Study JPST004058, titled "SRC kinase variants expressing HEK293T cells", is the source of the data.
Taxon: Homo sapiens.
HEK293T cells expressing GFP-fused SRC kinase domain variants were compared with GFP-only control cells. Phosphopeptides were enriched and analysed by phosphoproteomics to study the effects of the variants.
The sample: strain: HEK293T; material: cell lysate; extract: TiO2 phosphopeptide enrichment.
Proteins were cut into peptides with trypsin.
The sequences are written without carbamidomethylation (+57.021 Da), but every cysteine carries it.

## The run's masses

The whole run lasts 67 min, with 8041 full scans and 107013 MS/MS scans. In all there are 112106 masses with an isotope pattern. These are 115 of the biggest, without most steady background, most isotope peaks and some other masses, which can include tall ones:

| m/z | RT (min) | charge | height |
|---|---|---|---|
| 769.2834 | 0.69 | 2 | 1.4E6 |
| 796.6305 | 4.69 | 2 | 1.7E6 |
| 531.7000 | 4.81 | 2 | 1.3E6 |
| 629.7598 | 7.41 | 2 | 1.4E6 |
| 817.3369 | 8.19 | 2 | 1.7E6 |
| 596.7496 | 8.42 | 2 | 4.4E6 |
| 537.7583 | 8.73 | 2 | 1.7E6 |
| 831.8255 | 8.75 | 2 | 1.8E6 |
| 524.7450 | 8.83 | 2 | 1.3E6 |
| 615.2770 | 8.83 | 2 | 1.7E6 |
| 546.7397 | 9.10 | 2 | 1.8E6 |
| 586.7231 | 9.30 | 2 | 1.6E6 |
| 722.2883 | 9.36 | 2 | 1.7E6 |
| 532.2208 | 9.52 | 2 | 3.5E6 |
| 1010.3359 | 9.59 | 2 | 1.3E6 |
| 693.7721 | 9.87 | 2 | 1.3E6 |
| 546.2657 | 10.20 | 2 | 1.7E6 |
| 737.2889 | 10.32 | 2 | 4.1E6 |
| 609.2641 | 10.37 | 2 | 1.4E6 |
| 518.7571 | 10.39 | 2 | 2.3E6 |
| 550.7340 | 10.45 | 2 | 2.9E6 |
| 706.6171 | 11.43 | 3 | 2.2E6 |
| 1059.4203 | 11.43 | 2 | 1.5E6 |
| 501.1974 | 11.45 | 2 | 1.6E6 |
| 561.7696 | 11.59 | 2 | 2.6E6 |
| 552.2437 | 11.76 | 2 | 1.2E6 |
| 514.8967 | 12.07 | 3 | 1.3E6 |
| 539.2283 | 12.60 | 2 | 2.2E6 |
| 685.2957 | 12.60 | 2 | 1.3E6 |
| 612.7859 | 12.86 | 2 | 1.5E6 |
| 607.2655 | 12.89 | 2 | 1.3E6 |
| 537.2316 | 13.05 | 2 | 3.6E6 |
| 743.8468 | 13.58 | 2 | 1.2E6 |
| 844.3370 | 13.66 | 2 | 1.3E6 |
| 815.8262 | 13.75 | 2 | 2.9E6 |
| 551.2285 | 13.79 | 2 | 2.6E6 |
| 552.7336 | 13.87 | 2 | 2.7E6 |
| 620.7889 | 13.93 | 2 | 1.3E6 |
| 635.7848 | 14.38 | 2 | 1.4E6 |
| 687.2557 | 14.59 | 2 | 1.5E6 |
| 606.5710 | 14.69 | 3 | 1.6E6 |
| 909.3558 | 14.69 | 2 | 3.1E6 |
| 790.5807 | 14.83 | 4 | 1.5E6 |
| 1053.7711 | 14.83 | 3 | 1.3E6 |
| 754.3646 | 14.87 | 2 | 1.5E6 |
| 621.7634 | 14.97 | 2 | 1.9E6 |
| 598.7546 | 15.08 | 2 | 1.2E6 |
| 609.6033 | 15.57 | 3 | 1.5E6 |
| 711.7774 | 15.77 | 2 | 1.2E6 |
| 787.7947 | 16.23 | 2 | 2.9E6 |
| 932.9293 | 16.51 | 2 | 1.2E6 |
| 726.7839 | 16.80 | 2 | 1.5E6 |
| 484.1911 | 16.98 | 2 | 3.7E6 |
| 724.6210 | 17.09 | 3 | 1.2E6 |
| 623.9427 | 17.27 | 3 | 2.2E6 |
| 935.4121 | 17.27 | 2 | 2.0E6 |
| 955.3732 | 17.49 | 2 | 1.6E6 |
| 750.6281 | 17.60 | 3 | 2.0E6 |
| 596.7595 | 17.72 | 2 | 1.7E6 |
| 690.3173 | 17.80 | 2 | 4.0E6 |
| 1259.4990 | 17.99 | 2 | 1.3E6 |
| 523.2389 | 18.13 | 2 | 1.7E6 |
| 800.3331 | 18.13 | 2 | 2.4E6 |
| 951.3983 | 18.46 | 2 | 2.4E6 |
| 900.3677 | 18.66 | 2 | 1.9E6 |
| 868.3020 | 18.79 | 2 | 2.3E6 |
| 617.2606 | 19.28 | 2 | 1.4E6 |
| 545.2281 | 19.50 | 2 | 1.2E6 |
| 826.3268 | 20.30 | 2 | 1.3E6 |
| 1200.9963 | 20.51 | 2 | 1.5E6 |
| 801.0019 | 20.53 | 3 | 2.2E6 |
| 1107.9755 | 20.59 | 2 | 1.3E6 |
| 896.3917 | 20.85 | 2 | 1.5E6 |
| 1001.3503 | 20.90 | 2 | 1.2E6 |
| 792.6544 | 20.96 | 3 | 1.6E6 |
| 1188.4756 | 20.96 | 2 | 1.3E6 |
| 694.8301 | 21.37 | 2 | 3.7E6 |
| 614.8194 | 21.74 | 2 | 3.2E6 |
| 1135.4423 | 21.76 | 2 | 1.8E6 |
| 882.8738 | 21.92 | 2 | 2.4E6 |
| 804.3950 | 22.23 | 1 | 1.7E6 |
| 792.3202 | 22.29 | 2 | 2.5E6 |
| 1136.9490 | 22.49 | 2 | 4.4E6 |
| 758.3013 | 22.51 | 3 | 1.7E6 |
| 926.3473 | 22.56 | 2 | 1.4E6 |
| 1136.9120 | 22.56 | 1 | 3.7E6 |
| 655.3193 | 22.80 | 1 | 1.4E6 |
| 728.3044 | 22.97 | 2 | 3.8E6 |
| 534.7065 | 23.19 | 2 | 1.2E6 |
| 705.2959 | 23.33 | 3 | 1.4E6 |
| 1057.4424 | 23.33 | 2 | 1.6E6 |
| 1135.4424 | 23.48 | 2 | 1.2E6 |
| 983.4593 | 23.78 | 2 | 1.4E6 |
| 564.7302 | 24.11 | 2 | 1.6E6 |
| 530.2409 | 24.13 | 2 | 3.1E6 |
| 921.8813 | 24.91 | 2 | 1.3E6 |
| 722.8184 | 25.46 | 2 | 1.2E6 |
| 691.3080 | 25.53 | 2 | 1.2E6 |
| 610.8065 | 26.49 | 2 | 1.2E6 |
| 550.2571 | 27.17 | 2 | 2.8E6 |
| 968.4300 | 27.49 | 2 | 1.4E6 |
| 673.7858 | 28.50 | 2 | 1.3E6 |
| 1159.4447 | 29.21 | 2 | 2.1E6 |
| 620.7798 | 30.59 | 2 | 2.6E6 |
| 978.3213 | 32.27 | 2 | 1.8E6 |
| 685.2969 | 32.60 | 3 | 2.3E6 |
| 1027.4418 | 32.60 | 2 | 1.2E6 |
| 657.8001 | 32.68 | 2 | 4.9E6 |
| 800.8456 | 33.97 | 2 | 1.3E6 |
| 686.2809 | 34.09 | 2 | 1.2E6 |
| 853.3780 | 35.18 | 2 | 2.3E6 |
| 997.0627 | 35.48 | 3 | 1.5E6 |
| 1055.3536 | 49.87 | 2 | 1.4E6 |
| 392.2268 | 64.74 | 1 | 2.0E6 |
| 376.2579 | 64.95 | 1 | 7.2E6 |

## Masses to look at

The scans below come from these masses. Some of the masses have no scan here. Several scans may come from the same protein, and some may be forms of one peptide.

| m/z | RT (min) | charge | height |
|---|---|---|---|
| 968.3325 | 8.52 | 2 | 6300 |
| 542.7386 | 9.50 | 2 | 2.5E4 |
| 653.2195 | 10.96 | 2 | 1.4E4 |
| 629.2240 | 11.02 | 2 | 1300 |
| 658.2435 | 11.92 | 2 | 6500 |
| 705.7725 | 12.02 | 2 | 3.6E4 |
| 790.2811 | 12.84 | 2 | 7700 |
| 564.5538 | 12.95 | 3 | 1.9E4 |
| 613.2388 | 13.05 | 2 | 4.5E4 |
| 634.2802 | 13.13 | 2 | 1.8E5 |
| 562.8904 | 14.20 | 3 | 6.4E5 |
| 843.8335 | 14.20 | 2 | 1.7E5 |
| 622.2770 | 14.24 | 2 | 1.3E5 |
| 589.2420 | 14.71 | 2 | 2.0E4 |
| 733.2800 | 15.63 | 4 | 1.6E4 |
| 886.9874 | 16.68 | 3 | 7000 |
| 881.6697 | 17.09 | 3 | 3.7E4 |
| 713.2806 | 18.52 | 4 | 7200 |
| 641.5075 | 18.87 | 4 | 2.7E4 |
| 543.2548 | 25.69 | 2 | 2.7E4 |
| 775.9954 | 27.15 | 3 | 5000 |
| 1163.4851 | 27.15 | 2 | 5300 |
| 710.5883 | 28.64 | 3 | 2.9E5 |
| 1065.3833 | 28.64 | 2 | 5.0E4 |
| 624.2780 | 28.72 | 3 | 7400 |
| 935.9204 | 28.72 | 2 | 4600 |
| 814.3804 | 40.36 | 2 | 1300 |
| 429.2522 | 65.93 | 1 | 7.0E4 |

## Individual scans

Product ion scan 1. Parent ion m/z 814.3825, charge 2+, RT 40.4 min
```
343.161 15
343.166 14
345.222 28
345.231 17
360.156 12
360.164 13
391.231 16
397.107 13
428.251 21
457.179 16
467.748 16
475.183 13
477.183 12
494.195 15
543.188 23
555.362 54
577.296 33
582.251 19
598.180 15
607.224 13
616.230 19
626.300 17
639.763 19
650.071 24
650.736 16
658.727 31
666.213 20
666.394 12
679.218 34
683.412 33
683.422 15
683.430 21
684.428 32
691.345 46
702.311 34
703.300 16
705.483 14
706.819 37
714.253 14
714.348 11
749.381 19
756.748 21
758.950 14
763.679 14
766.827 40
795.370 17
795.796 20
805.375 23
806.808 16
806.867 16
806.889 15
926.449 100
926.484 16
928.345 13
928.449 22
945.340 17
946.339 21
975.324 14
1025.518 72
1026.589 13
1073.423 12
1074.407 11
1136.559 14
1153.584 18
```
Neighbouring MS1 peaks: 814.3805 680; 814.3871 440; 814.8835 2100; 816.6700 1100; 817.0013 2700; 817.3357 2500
Rank 1: DMLDQVY(ph)QPLAVR
P(correct): 0.99
Source protein: Transport and Golgi organization protein 6 homolog (TANGO6, Q9C0B7)
Interpreted peaks:
343.161 → internal-DQV
345.222 → y3
360.156 → b3
457.179 → b4-H2O
475.183 → b4
555.362 → y5
577.296 → y9++
626.300 → y10-NH3++
666.394 → y6-NH3
683.422 → y6
691.345 → y11++
702.311 → b6
805.375 → precursor-H2O++
926.449 → y7
945.340 → b7
1025.518 → y8
1136.559 → y9-NH3
1153.584 → y9

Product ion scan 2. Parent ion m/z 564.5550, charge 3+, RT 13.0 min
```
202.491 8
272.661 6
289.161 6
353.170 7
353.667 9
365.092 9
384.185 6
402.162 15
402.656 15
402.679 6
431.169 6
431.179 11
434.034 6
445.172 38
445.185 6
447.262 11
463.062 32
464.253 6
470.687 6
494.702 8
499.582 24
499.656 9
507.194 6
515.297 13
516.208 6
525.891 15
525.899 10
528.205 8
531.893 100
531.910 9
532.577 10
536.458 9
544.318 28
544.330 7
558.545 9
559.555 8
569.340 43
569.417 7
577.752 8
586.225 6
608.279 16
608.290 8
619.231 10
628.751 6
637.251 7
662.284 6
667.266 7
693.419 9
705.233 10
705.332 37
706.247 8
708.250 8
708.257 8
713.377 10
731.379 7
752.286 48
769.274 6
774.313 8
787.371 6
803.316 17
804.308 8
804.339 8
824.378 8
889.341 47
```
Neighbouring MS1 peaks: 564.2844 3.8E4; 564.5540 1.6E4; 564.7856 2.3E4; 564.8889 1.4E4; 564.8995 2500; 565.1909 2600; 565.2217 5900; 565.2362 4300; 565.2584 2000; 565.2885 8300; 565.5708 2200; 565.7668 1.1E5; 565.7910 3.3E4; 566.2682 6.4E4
Rank 1: DRDYSDHPSGGS(ph)YR
P(correct): 0.85
Alternative assignments: DRDYSDHPS(ph)GGSYR (confidence 0.05)
Source protein: RNA-binding motif protein, X chromosome (RBMX, P38159) (or a close relative)
Interpreted peaks under the best match:
353.170 → y7-H3PO4++
402.162 → y7++
445.172 → b7++
470.687 → y8++
528.205 → y9++
531.893 → precursor-H3PO4+++
558.545 → precursor-H2O+++
608.279 → y6-H3PO4
619.231 → y5
628.751 → b12-H3PO4++
637.251 → b5
705.332 → y7-H3PO4
706.247 → y6
752.286 → b6
803.316 → y7
889.341 → b7

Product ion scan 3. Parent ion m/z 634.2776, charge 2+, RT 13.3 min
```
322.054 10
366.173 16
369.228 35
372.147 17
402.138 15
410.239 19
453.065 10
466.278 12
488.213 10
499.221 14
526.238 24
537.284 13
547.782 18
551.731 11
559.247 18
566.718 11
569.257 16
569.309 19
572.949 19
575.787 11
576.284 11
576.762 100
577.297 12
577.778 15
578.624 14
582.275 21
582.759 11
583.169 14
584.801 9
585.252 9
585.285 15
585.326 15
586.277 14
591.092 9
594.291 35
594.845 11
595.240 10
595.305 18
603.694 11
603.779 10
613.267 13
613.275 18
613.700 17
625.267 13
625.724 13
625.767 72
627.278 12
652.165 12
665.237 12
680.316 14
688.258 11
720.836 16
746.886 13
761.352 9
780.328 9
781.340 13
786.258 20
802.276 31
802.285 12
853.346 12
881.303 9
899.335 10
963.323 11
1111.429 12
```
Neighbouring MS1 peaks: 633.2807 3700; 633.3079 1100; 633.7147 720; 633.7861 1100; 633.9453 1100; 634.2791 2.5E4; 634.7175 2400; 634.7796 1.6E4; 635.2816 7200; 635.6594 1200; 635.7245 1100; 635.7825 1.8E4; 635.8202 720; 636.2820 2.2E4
Rank 1: DTRDY(ph)APPPR
P(correct): 0.99
Source protein: RNA-binding motif protein, X chromosome (RBMX, P38159) (or a close relative)
Interpreted peaks:
369.228 → y3
466.278 → y4
488.213 → b4
526.238 → y8++
576.762 → y9++
585.285 → precursor-H3PO4++
625.267 → precursor-H2O++
625.767 → precursor-NH3++
802.276 → b6
881.303 → b7-H2O
899.335 → b7

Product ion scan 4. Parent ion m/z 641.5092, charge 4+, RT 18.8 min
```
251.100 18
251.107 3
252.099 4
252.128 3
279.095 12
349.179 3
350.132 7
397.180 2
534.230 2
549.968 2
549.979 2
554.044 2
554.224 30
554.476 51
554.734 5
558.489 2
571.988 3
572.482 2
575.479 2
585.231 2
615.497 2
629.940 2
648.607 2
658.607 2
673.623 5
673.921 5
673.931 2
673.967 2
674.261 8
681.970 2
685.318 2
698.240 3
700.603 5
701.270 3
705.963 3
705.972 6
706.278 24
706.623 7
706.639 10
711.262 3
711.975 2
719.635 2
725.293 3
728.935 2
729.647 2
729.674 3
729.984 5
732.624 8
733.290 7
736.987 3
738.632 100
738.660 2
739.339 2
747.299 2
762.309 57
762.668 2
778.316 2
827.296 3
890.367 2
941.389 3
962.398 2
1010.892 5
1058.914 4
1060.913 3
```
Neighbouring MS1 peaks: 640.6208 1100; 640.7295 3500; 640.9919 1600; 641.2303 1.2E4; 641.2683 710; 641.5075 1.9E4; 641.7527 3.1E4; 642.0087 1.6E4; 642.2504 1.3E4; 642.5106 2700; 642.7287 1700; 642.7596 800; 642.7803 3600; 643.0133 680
Rank 1: DYAPPPRDY(ph)TY(ph)RDYGHSSSR
P(correct): 0.40
Alternative assignments: DYAPPPRDY(ph)TYRDY(ph)GHSSSR (confidence 0.15); DYAPPPRDYTY(ph)RDY(ph)GHSSSR (confidence 0.10); DYAPPPRDY(ph)TYRDYGHS(ph)SSR (confidence 0.05)
Source protein: RNA-binding motif protein, X chromosome (RBMX, P38159) (or a close relative), if the peptide is right
Interpreted peaks under the best match:
251.100 → a2
279.095 → b2
349.179 → y3
350.132 → b3
397.180 → y7++
554.224 → y17++++
554.476 → y17++++ M+1
673.931 → y15+++
706.278 → y16+++
738.632 → y17+++
762.309 → y18+++
890.367 → y8-H2O
1058.914 → y16++

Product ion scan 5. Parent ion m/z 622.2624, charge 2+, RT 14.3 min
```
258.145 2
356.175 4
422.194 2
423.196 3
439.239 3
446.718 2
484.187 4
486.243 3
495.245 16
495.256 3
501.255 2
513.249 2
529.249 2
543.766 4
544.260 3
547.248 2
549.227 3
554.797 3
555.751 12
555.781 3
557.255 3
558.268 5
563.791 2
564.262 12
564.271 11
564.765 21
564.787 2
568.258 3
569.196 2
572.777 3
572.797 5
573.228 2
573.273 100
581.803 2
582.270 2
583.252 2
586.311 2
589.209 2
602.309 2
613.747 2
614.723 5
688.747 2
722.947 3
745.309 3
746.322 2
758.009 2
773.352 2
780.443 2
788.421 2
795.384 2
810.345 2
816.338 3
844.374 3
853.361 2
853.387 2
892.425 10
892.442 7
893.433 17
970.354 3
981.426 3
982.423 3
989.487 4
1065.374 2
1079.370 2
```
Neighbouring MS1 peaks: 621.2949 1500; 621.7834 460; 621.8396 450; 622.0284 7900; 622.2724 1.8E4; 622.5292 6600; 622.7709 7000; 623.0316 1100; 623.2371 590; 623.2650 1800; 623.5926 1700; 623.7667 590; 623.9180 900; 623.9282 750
Rank 1: SS(ph)PPGHYYQK
P(correct): 0.45
Alternative assignments: S(ph)SPPGHYYQK (confidence 0.45)
Source protein: OCIA domain-containing protein 1 (OCIAD1, Q9NX40)
Interpreted peaks under the best match:
258.145 → y2-NH3
446.718 → y7++
495.245 → y8++
573.273 → precursor-H3PO4++
613.747 → precursor-NH3++
746.322 → internal-PGHYYQ
795.384 → y6
892.425 → y7
989.487 → y8

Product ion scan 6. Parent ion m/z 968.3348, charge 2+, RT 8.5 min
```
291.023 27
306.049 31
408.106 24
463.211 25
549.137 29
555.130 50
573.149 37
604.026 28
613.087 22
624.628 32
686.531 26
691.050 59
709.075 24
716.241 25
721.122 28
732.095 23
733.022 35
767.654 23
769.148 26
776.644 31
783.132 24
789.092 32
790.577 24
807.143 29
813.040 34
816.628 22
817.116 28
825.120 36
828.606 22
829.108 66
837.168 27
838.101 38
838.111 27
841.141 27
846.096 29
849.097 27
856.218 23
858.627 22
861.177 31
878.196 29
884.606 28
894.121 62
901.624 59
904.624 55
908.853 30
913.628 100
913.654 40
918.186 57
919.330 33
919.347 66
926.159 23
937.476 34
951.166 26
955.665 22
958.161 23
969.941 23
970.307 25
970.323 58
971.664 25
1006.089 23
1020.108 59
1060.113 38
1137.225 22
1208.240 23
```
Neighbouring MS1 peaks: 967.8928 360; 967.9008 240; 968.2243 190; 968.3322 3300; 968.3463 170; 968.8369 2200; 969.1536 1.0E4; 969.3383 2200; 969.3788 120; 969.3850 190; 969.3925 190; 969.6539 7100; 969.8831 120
Rank 1: S(ph)DESGEEKN(deam)GDEDCQR
P(correct): 0.50
Alternative assignments: S(ph)DESGEEKNGDEDCQR isolated at M+1 (confidence 0.10)
Source protein: La-related protein 1 (LARP1, Q6PKG0), if the peptide is right
Interpreted peaks under the best match:
463.211 → y3
716.241 → b7-H3PO4
919.347 → precursor-H3PO4++

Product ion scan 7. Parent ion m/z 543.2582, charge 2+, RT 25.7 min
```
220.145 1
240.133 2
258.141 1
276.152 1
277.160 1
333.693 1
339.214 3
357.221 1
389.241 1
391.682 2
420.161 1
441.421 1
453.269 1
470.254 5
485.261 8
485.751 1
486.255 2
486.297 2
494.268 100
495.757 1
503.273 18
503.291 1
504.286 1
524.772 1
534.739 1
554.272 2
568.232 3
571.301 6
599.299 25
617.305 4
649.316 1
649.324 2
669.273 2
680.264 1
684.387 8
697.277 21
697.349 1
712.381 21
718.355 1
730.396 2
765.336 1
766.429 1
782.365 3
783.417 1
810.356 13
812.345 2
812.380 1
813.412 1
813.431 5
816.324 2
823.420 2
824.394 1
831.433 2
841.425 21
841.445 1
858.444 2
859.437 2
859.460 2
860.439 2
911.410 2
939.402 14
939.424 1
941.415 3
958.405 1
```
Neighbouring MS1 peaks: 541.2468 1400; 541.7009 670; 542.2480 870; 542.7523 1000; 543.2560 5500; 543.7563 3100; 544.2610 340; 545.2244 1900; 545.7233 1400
Rank 1: RLS(ph)MEIEK
P(correct): 0.98
Source protein: Merlin (NF2, P35240)
Interpreted peaks:
258.141 → y2-H2O
276.152 → y2
339.214 → b3-H3PO4
389.241 → y3
420.161 → b3-NH3
470.254 → b4-H3PO4
494.268 → precursor-H3PO4++
534.739 → precursor-NH3++
568.232 → b4
599.299 → b5-H3PO4
649.324 → y5
697.277 → b5
712.381 → b6-H3PO4
718.355 → y6-H3PO4
782.365 → a6
810.356 → b6
816.324 → y6
831.433 → y7-H3PO4
841.425 → b7-H3PO4
911.410 → a7
939.402 → b7

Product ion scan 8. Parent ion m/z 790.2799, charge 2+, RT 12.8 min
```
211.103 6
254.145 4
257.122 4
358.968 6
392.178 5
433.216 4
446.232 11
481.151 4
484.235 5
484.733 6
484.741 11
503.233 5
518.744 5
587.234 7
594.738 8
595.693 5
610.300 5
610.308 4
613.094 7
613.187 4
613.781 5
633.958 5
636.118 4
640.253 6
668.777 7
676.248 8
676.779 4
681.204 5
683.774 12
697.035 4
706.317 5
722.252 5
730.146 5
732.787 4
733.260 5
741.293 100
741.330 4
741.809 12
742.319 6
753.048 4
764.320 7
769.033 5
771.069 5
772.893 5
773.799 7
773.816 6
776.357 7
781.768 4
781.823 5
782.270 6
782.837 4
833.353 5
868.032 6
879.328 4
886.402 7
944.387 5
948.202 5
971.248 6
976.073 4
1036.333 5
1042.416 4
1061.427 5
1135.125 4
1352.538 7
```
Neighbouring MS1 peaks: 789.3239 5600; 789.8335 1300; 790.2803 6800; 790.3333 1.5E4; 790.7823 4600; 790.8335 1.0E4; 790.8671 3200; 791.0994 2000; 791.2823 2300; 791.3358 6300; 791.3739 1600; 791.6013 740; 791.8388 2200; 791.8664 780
Rank 1: DSY(ph)S(ph)SRDYPSSR
P(correct): 0.65
Alternative assignments: DS(ph)YS(ph)SRDYPSSR (confidence 0.15); DSY(ph)SS(ph)RDYPSSR (confidence 0.10)
Source protein: RNA-binding motif protein, X chromosome (RBMX, P38159) (or a close relative)
Interpreted peaks under the best match:
446.232 → y4
484.235 → y8++
484.733 → y8++ M+1
518.744 → y9-H3PO4++
613.094 → b4
640.253 → y10-H3PO4++
683.774 → y11-H3PO4++
706.317 → y6-H2O
741.293 → precursor-H3PO4++
781.768 → precursor-NH3++
782.270 → precursor-NH3++ M+1
971.248 → b7
1036.333 → b8-H3PO4

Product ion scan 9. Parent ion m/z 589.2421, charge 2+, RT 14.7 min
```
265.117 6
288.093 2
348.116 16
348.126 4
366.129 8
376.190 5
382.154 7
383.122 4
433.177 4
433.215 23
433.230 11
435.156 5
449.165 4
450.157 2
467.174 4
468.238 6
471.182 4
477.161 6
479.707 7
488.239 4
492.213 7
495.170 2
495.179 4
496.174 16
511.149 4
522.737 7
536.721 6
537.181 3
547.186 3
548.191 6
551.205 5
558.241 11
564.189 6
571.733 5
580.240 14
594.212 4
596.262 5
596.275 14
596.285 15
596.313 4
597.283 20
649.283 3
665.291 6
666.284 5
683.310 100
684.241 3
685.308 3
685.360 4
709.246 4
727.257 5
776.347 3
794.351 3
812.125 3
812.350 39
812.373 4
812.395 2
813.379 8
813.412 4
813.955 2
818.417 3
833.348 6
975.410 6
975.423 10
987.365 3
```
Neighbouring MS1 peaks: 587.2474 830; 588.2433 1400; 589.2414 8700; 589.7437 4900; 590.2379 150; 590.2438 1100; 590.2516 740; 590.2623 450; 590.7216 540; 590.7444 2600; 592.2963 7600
Rank 1: DSYESYGNSR
P(correct): 0.99
Source protein: RNA-binding motif protein, X chromosome (RBMX, P38159) (or a close relative)
Interpreted peaks:
348.116 → b3-H2O
366.129 → b3
376.190 → y3
433.215 → y4
467.174 → a4
477.161 → b4-H2O
495.170 → b4
564.189 → b5-H2O
580.240 → precursor-H2O++
596.275 → y5
666.284 → y6-NH3
683.310 → y6
727.257 → b6-H2O
812.350 → y7
975.423 → y8

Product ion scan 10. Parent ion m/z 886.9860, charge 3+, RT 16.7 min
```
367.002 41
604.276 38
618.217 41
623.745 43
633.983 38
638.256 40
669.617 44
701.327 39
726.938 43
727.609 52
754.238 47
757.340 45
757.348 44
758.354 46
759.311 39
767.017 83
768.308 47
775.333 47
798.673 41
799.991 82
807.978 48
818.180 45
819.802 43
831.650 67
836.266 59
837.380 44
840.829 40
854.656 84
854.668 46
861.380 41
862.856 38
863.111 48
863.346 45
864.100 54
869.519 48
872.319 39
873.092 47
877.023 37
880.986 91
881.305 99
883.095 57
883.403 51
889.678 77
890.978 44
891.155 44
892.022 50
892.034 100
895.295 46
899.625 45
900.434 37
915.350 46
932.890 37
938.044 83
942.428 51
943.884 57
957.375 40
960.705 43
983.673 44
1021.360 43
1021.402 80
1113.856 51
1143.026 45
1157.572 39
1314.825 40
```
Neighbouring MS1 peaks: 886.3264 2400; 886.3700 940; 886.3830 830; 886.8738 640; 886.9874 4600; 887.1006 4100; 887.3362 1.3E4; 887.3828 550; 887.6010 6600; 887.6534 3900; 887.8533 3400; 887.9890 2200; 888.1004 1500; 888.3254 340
Rank 1: DYSDHPSGGSYRDSY(ph)ESY(ph)GNSR
P(correct): 0.15
Alternative assignments: DYSDHPSGGSY(ph)RDSY(ph)ESYGNSR (confidence 0.10); DYSDHPSGGSYRDSYES(ph)Y(ph)GNSR (confidence 0.05); DYSDHPSGGSYRDSY(ph)ES(ph)YGNSR (confidence 0.05)
Source protein: RNA-binding motif protein, X chromosome (RBMX, P38159) (or a close relative), if the peptide is right
Interpreted peaks under the best match:
618.217 → b5
872.319 → y13++
880.986 → precursor-H2O+++
881.305 → precursor-NH3+++
1021.360 → y17++
1113.856 → b18++

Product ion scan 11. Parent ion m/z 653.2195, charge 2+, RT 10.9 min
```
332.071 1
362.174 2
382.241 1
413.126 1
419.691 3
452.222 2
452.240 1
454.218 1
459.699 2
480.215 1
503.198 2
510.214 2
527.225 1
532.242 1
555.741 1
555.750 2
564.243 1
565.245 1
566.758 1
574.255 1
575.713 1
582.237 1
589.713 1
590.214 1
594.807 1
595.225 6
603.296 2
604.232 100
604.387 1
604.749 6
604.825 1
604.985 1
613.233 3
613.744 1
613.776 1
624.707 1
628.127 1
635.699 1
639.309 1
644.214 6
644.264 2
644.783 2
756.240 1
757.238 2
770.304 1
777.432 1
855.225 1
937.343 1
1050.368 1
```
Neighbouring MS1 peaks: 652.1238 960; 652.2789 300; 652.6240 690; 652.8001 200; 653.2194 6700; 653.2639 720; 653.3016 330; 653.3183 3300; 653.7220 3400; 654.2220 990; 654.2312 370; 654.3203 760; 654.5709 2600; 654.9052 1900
Rank 1: GY(ph)S(ph)DRDGYGR
P(correct): 0.99
Source protein: RNA-binding motif protein, X chromosome (RBMX, P38159)
Interpreted peaks:
362.174 → y6++
419.691 → y7++
452.222 → y4
503.198 → y8++
575.713 → y9-H3PO4++
604.232 → precursor-H3PO4++
624.707 → y9++
644.214 → precursor-H2O++
756.240 → b6-H3PO4

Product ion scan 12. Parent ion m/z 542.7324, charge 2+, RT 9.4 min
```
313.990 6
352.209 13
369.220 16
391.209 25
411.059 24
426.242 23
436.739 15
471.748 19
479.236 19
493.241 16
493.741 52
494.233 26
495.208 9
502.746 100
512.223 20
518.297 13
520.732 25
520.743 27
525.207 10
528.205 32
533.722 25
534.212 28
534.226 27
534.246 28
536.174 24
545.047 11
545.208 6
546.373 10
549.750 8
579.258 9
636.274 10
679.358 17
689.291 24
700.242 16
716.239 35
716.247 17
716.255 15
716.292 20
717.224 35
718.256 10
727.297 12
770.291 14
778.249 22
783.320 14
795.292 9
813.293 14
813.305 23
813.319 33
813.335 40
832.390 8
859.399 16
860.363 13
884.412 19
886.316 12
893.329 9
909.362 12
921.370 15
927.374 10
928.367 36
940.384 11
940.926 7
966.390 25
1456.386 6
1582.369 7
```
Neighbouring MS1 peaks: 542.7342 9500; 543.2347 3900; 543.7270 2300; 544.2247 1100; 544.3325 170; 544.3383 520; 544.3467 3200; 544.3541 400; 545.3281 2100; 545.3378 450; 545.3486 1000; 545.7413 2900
Rank 1: RDSY(ph)GGPPR
P(correct): 0.99
Source protein: RNA-binding motif protein, X chromosome (RBMX, P38159) (or a close relative)
Interpreted peaks:
369.220 → y3
426.242 → y4
493.741 → precursor-H3PO4++
533.722 → precursor-H2O++
534.212 → precursor-NH3++
534.226 → precursor-H2O++ M+1
716.239 → b6
795.292 → b7-H2O
813.293 → b7
813.335 → y7
893.329 → b8-NH3
928.367 → y8

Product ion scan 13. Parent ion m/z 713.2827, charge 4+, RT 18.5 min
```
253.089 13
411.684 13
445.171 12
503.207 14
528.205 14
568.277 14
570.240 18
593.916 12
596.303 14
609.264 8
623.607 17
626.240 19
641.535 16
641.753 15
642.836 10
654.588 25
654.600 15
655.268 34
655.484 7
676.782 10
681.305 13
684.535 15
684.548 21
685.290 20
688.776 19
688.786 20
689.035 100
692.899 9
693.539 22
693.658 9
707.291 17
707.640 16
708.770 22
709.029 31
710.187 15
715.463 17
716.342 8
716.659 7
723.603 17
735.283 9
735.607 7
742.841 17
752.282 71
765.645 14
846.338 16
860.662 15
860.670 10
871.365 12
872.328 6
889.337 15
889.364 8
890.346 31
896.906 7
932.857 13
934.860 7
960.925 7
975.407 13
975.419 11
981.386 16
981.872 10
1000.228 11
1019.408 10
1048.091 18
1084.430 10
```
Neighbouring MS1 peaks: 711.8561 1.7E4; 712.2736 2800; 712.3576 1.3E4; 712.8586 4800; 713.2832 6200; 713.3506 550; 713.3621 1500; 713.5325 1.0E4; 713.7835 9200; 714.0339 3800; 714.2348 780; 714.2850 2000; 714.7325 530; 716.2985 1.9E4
Rank 1: DRDYSDHPSGGSY(ph)RDSYESYGNSR
P(correct): 0.15
Alternative assignments: DRDYSDHPSGGSYRDSYESY(ph)GNSR (confidence 0.15); DRDYSDHPSGGSYRDSY(ph)ESYGNSR (confidence 0.15)
Source protein: RNA-binding motif protein, X chromosome (RBMX, P38159) (or a close relative), if the peptide is right
Interpreted peaks under the best match:
445.171 → b7++
528.205 → b9-H2O++
654.588 → y17+++
688.786 → precursor-H3PO4++++
708.770 → precursor-H2O++++
709.029 → precursor-NH3++++
752.282 → b6
872.328 → b7-NH3
889.337 → b7
932.857 → y16++
975.419 → y8
981.386 → y17++

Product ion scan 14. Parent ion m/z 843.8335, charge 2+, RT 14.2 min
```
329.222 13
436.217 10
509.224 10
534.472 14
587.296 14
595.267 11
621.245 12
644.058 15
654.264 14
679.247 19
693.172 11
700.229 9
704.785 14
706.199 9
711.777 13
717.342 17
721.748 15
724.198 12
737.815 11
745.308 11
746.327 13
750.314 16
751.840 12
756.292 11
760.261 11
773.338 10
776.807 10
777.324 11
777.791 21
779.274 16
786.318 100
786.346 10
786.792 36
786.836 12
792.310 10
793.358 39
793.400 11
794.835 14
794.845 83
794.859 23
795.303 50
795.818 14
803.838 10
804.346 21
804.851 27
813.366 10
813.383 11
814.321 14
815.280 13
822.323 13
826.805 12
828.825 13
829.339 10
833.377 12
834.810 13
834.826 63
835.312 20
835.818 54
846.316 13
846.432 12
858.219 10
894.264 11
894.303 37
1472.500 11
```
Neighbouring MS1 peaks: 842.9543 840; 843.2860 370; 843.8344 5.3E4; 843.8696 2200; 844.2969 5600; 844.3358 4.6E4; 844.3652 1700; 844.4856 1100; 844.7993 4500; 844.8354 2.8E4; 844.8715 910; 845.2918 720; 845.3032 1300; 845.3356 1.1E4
Rank 1: DYTY(ph)RDYGHSSSR
P(correct): 0.98
Source protein: RNA-binding motif protein, X chromosome (RBMX, P38159) (or a close relative)
Interpreted peaks:
436.217 → y4
654.264 → y10++
704.785 → y11++
779.274 → b5
786.318 → y12++
793.358 → y7
794.845 → precursor-H3PO4++
834.826 → precursor-H2O++
835.312 → precursor-NH3++
894.303 → b6

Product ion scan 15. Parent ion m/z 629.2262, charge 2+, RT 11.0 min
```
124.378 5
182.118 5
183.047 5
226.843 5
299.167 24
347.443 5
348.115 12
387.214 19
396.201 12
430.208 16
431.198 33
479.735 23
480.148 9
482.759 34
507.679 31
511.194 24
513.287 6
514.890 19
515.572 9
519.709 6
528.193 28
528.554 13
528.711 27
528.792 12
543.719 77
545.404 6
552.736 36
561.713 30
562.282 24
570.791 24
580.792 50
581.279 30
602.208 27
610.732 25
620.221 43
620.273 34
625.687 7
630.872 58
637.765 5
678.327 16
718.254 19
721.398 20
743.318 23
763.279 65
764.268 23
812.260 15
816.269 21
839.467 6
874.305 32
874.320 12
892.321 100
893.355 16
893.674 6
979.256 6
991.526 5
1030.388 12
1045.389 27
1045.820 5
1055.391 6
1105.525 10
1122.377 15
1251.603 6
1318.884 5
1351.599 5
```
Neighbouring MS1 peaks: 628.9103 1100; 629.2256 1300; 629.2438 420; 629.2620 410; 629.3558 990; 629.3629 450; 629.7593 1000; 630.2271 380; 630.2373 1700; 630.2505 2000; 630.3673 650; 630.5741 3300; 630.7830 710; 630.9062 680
Relative to scan 9, the neutral mass is about 79.97 Da heavier. Shifted by that mass: that scan's y6 to 763.279, y7 to 892.321, y8 to 1055.391.
Rank 1: DSYESY(ph)GNSR
P(correct): 0.90
Source protein: RNA-binding motif protein, X chromosome (RBMX, P38159) (or a close relative)
Interpreted peaks:
348.115 → b3-H2O
528.193 → y8++
620.221 → precursor-H2O++
763.279 → y6
874.305 → y7-H2O
892.321 → y7
979.256 → b8-NH3
1055.391 → y8

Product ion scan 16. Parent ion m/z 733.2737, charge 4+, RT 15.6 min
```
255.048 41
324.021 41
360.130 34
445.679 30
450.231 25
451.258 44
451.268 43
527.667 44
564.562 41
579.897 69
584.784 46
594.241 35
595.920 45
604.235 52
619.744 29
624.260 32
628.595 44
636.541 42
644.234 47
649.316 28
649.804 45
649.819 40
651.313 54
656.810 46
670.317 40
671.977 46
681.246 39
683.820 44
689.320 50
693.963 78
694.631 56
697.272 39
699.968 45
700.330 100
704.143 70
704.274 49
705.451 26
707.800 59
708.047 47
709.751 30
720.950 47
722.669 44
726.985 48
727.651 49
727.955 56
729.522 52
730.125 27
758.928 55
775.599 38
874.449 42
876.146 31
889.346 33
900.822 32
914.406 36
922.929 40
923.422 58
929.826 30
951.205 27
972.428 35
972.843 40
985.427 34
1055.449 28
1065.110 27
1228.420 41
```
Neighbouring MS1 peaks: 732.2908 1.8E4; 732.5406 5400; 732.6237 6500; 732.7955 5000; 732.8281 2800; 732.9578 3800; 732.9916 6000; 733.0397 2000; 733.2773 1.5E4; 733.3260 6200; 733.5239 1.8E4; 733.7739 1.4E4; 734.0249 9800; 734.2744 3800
Rank 1: DRDYSDHPSGGSYRDSY(ph)ESY(ph)GNSR
P(correct): 0.30
Alternative assignments: DRDYSDHPSGGSY(ph)RDSYESY(ph)GNSR (confidence 0.15); DRDYSDHPSGGSY(ph)RDSY(ph)ESYGNSR (confidence 0.10)
Source protein: RNA-binding motif protein, X chromosome (RBMX, P38159) (or a close relative), if the peptide is right
Interpreted peaks under the best match:
594.241 → b11++
681.246 → y17+++
889.346 → b7
900.822 → y14++
972.843 → y16++

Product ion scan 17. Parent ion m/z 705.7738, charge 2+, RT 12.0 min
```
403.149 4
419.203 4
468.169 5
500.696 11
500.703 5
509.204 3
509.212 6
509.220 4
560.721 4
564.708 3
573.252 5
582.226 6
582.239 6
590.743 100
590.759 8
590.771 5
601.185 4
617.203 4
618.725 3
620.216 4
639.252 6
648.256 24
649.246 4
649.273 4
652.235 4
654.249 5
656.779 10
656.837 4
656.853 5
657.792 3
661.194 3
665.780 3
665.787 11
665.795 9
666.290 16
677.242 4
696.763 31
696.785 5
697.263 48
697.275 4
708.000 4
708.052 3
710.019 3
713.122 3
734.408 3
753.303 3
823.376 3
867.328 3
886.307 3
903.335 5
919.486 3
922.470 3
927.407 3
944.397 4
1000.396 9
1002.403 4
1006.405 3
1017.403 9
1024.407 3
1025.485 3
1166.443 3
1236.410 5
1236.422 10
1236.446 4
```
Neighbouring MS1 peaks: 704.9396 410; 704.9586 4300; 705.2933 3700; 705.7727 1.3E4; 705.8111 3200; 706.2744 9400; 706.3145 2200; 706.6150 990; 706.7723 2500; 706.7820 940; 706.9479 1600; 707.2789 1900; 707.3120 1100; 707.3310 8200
Rank 1: DDYPSRGY(ph)SDR
P(correct): 0.95
Source protein: RNA-binding motif protein, X chromosome (RBMX, P38159)
Interpreted peaks:
500.696 → y8-NH3++
509.212 → y8++
582.226 → y9-NH3++
590.743 → y9++
618.725 → b10++
620.216 → y4
639.252 → y10-H2O++
648.256 → y10++
656.779 → precursor-H3PO4++
677.242 → y5
696.763 → precursor-H2O++
697.263 → precursor-NH3++
903.335 → y7-NH3
1000.396 → y8-NH3
1017.403 → y8
1236.422 → b10

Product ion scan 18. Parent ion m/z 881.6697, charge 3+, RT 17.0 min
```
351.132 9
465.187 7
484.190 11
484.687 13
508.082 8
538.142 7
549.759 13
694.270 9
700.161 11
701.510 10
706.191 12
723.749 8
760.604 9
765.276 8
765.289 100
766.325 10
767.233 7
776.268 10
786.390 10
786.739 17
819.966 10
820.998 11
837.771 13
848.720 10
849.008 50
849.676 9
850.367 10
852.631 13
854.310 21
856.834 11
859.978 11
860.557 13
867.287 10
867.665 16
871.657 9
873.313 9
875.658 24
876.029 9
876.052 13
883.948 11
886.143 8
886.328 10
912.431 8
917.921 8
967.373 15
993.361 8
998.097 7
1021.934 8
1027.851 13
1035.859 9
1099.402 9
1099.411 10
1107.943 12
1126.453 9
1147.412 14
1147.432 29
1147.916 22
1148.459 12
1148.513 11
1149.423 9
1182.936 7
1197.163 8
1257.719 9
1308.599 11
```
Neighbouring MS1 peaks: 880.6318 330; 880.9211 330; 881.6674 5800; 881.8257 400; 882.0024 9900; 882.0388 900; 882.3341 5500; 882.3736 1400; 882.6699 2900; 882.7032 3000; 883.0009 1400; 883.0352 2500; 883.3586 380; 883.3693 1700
Rank 1: no reliable match

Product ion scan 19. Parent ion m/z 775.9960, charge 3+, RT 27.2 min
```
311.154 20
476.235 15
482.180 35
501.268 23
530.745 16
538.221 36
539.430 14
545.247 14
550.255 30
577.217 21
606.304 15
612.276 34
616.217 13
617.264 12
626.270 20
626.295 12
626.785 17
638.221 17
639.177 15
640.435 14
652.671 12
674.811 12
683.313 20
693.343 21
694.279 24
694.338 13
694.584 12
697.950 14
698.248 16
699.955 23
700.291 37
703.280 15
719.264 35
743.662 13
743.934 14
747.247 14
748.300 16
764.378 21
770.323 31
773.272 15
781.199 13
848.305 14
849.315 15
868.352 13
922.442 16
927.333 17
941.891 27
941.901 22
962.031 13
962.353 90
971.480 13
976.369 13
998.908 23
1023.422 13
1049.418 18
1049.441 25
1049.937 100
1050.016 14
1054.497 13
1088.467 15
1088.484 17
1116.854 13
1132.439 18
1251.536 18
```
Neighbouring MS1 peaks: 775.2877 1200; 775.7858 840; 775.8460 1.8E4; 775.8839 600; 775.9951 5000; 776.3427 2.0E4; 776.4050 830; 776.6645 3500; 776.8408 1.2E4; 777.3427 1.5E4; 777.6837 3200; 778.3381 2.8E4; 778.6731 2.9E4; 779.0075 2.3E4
Rank 1: DLTDEEKQEYLNEY(ph)EAEK
P(correct): 0.99
Source protein: SWI/SNF-related matrix-associated actin-dependent regulator of chromatin subfamily E member 1 (SMARCE1, Q969G3)
Interpreted peaks:
476.235 → y4
538.221 → y8++
617.264 → b10-H2O++
626.270 → b10++
699.955 → y16+++
700.291 → y16+++ M+1
703.280 → b6
719.264 → y5
748.300 → y11++
770.323 → precursor-NH3+++
848.305 → y6
849.315 → y6 M+1
868.352 → y13-NH3++
962.353 → y7
998.908 → y15++
1049.441 → y16++
1088.467 → b9
1251.536 → b10

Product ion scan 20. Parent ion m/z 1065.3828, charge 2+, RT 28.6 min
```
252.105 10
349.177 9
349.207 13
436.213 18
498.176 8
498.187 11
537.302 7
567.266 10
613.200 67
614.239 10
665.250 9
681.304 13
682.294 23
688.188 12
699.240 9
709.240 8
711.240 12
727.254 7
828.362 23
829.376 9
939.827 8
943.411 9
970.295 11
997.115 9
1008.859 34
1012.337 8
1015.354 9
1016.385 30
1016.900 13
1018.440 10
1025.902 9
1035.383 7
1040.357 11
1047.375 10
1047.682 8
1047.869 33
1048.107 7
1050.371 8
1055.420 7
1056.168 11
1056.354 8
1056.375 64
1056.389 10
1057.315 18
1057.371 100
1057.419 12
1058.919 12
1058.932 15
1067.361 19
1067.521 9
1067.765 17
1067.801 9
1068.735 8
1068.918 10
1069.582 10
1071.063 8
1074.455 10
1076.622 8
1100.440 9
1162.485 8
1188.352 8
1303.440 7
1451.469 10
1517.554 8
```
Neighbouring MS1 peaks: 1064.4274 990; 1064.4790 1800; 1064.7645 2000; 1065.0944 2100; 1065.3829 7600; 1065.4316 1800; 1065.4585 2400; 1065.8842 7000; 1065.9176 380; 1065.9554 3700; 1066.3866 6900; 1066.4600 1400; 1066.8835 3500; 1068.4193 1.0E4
Rank 1: GGHMDDGGY(ph)SMNFNMSSSR
P(correct): 0.90
Alternative assignments: GGHMDDGGYS(ph)MNFNMSSSR (confidence 0.05)
Source protein: RNA-binding motif protein, X chromosome (RBMX, P38159) (or a close relative)
Interpreted peaks under the best match:
252.105 → b3
349.177 → y3
436.213 → y4
498.176 → b5
567.266 → y5
613.200 → b6
681.304 → y6
709.240 → b8-H2O
727.254 → b8
828.362 → y7
939.827 → y16++
970.295 → b9
1016.385 → precursor-H3PO4++
1055.420 → y9-H2O
1056.375 → precursor-H2O++
1057.315 → b10
1188.352 → b11
1517.554 → y13

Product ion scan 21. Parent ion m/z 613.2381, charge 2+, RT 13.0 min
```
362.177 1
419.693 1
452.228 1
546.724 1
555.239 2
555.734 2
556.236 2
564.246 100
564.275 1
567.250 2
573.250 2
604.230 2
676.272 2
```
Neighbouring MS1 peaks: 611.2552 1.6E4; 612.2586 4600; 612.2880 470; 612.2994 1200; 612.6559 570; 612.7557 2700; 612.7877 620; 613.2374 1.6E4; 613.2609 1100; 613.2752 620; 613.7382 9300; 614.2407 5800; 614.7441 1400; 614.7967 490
Relative to scan 11, the neutral mass is about 79.96 Da lighter. Recurring here: that scan's y4, y6++ and y7++.
Rank 1: GYS(ph)DRDGYGR
P(correct): 0.75
Alternative assignments: GY(ph)SDRDGYGR (confidence 0.15)
Source protein: RNA-binding motif protein, X chromosome (RBMX, P38159)
Interpreted peaks under the best match:
362.177 → y6++
419.693 → y7++
452.228 → y4
564.246 → precursor-H3PO4++
567.250 → y5
604.230 → precursor-H2O++
676.272 → b6-H3PO4

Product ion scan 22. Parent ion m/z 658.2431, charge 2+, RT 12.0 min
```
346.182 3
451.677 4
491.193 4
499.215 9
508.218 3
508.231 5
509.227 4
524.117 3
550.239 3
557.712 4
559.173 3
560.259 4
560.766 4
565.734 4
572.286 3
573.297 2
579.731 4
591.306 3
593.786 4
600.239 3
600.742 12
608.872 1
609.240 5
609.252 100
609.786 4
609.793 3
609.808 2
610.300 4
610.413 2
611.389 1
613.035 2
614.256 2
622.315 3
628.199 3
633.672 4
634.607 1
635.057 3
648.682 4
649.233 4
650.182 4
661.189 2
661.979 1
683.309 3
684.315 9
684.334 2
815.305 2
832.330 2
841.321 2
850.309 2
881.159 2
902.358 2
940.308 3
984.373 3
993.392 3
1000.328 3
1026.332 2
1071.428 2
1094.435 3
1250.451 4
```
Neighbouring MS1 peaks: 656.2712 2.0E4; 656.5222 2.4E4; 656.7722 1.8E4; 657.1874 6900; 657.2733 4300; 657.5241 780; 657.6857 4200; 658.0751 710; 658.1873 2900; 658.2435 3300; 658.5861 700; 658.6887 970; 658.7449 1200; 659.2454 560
Rank 1: SDLY(ph)SS(ph)GRDR
P(correct): 0.60
Alternative assignments: SDLY(ph)S(ph)SGRDR (confidence 0.35)
Source protein: RNA-binding motif protein, X chromosome (RBMX, P38159)
Interpreted peaks under the best match:
451.677 → y7-H3PO4++
508.218 → y8-H3PO4++
559.173 → b4
565.734 → y9-H3PO4++
572.286 → y5-H3PO4
609.252 → precursor-H3PO4++
628.199 → b5-H2O
649.233 → precursor-H2O++
902.358 → y7-H3PO4
1000.328 → y7
1026.332 → b8

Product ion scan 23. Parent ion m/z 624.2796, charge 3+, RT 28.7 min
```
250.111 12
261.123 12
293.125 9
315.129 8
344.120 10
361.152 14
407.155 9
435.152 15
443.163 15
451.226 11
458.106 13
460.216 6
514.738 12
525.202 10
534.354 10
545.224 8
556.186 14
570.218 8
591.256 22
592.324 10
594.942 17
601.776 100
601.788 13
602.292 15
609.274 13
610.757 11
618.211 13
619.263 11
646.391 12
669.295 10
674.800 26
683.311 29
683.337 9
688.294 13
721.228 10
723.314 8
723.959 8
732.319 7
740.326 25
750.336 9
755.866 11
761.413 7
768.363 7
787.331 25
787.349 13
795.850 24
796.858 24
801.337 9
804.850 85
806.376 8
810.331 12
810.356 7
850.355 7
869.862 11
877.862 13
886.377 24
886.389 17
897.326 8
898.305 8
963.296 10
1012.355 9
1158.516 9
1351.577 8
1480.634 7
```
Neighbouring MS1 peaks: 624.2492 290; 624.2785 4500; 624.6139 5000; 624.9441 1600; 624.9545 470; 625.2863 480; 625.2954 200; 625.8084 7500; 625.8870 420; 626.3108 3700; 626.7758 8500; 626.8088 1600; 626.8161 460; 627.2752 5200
Rank 1: VYENYPTY(ph)DLTERK
P(correct): 0.90
Alternative assignments: VYENYPT(ph)YDLTERK (confidence 0.05)
Source protein: Protein DEK (DEK, P35659)
Interpreted peaks under the best match:
407.155 → internal-YEN
570.218 → internal-YENY
591.256 → y13+++
601.776 → y9++
646.391 → y5
669.295 → b5
674.800 → y10-NH3++
683.311 → y10++
740.326 → y11++
761.413 → y6
795.850 → y12-H2O++
804.850 → y12++
850.355 → b7-NH3
877.862 → y13-NH3++
886.377 → y13++

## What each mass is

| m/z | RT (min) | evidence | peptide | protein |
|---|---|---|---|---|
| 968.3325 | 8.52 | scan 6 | S(ph)DESGEEKN(deam)GDEDCQR (uncertain) | LARP1, if the peptide is right |
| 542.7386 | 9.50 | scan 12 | RDSY(ph)GGPPR | RBMX (or a close relative) |
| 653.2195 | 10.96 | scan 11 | GY(ph)S(ph)DRDGYGR | RBMX |
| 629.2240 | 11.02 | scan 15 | DSYESY(ph)GNSR | RBMX (or a close relative) |
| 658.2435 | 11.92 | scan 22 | SDLY(ph)SS(ph)GRDR (site uncertain) | RBMX |
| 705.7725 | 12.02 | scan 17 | DDYPSRGY(ph)SDR | RBMX |
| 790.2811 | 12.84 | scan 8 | DSY(ph)S(ph)SRDYPSSR (site uncertain) | RBMX (or a close relative) |
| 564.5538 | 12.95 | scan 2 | DRDYSDHPSGGS(ph)YR (site uncertain) | RBMX (or a close relative) |
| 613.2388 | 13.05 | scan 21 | GYS(ph)DRDGYGR (site uncertain) | RBMX |
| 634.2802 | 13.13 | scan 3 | DTRDY(ph)APPPR | RBMX (or a close relative) |
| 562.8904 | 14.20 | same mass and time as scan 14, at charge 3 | DYTY(ph)RDYGHSSSR | RBMX (or a close relative) |
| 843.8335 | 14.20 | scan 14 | DYTY(ph)RDYGHSSSR | RBMX (or a close relative) |
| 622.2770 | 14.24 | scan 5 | SS(ph)PPGHYYQK (site uncertain) | OCIAD1 |
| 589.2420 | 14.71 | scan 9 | DSYESYGNSR | RBMX (or a close relative) |
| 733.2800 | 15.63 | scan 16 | DRDYSDHPSGGSYRDSY(ph)ESY(ph)GNSR (only a guess) | RBMX (or a close relative), if the peptide is right |
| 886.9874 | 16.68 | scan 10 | DYSDHPSGGSYRDSY(ph)ESY(ph)GNSR (only a guess) | RBMX (or a close relative), if the peptide is right |
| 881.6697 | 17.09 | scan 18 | unlabelled | - |
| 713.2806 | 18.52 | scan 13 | DRDYSDHPSGGSY(ph)RDSYESYGNSR (only a guess) | RBMX (or a close relative), if the peptide is right |
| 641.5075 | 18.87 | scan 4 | DYAPPPRDY(ph)TY(ph)RDYGHSSSR (only a guess) | RBMX (or a close relative), if the peptide is right |
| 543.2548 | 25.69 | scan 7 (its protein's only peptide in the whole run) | RLS(ph)MEIEK | NF2 (rests on one peptide) |
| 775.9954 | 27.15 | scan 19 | DLTDEEKQEYLNEY(ph)EAEK | SMARCE1 |
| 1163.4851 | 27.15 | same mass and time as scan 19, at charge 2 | DLTDEEKQEYLNEY(ph)EAEK | SMARCE1 |
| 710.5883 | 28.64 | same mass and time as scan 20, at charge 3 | GGHMDDGGY(ph)SMNFNMSSSR (site uncertain) | RBMX (or a close relative) |
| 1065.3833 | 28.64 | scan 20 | GGHMDDGGY(ph)SMNFNMSSSR (site uncertain) | RBMX (or a close relative) |
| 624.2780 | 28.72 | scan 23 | VYENYPTY(ph)DLTERK (site uncertain) | DEK |
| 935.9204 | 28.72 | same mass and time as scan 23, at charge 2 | VYENYPTY(ph)DLTERK (site uncertain) | DEK |
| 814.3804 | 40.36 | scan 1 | DMLDQVY(ph)QPLAVR | TANGO6 |
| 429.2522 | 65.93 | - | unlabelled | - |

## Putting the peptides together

- Scans 2, 3, 8, 9, 11, 12, 14, 15, 17, 20, 21 and 22: 10 peptides of RNA-binding motif protein, X chromosome (RBMX, P38159). These scans cover residues 126-144, 187-195, 218-292 and 332-341 of its 391 residues. 7 of the peptides could also come from a close relative. Scans 4, 10, 13 and 16 may belong here too.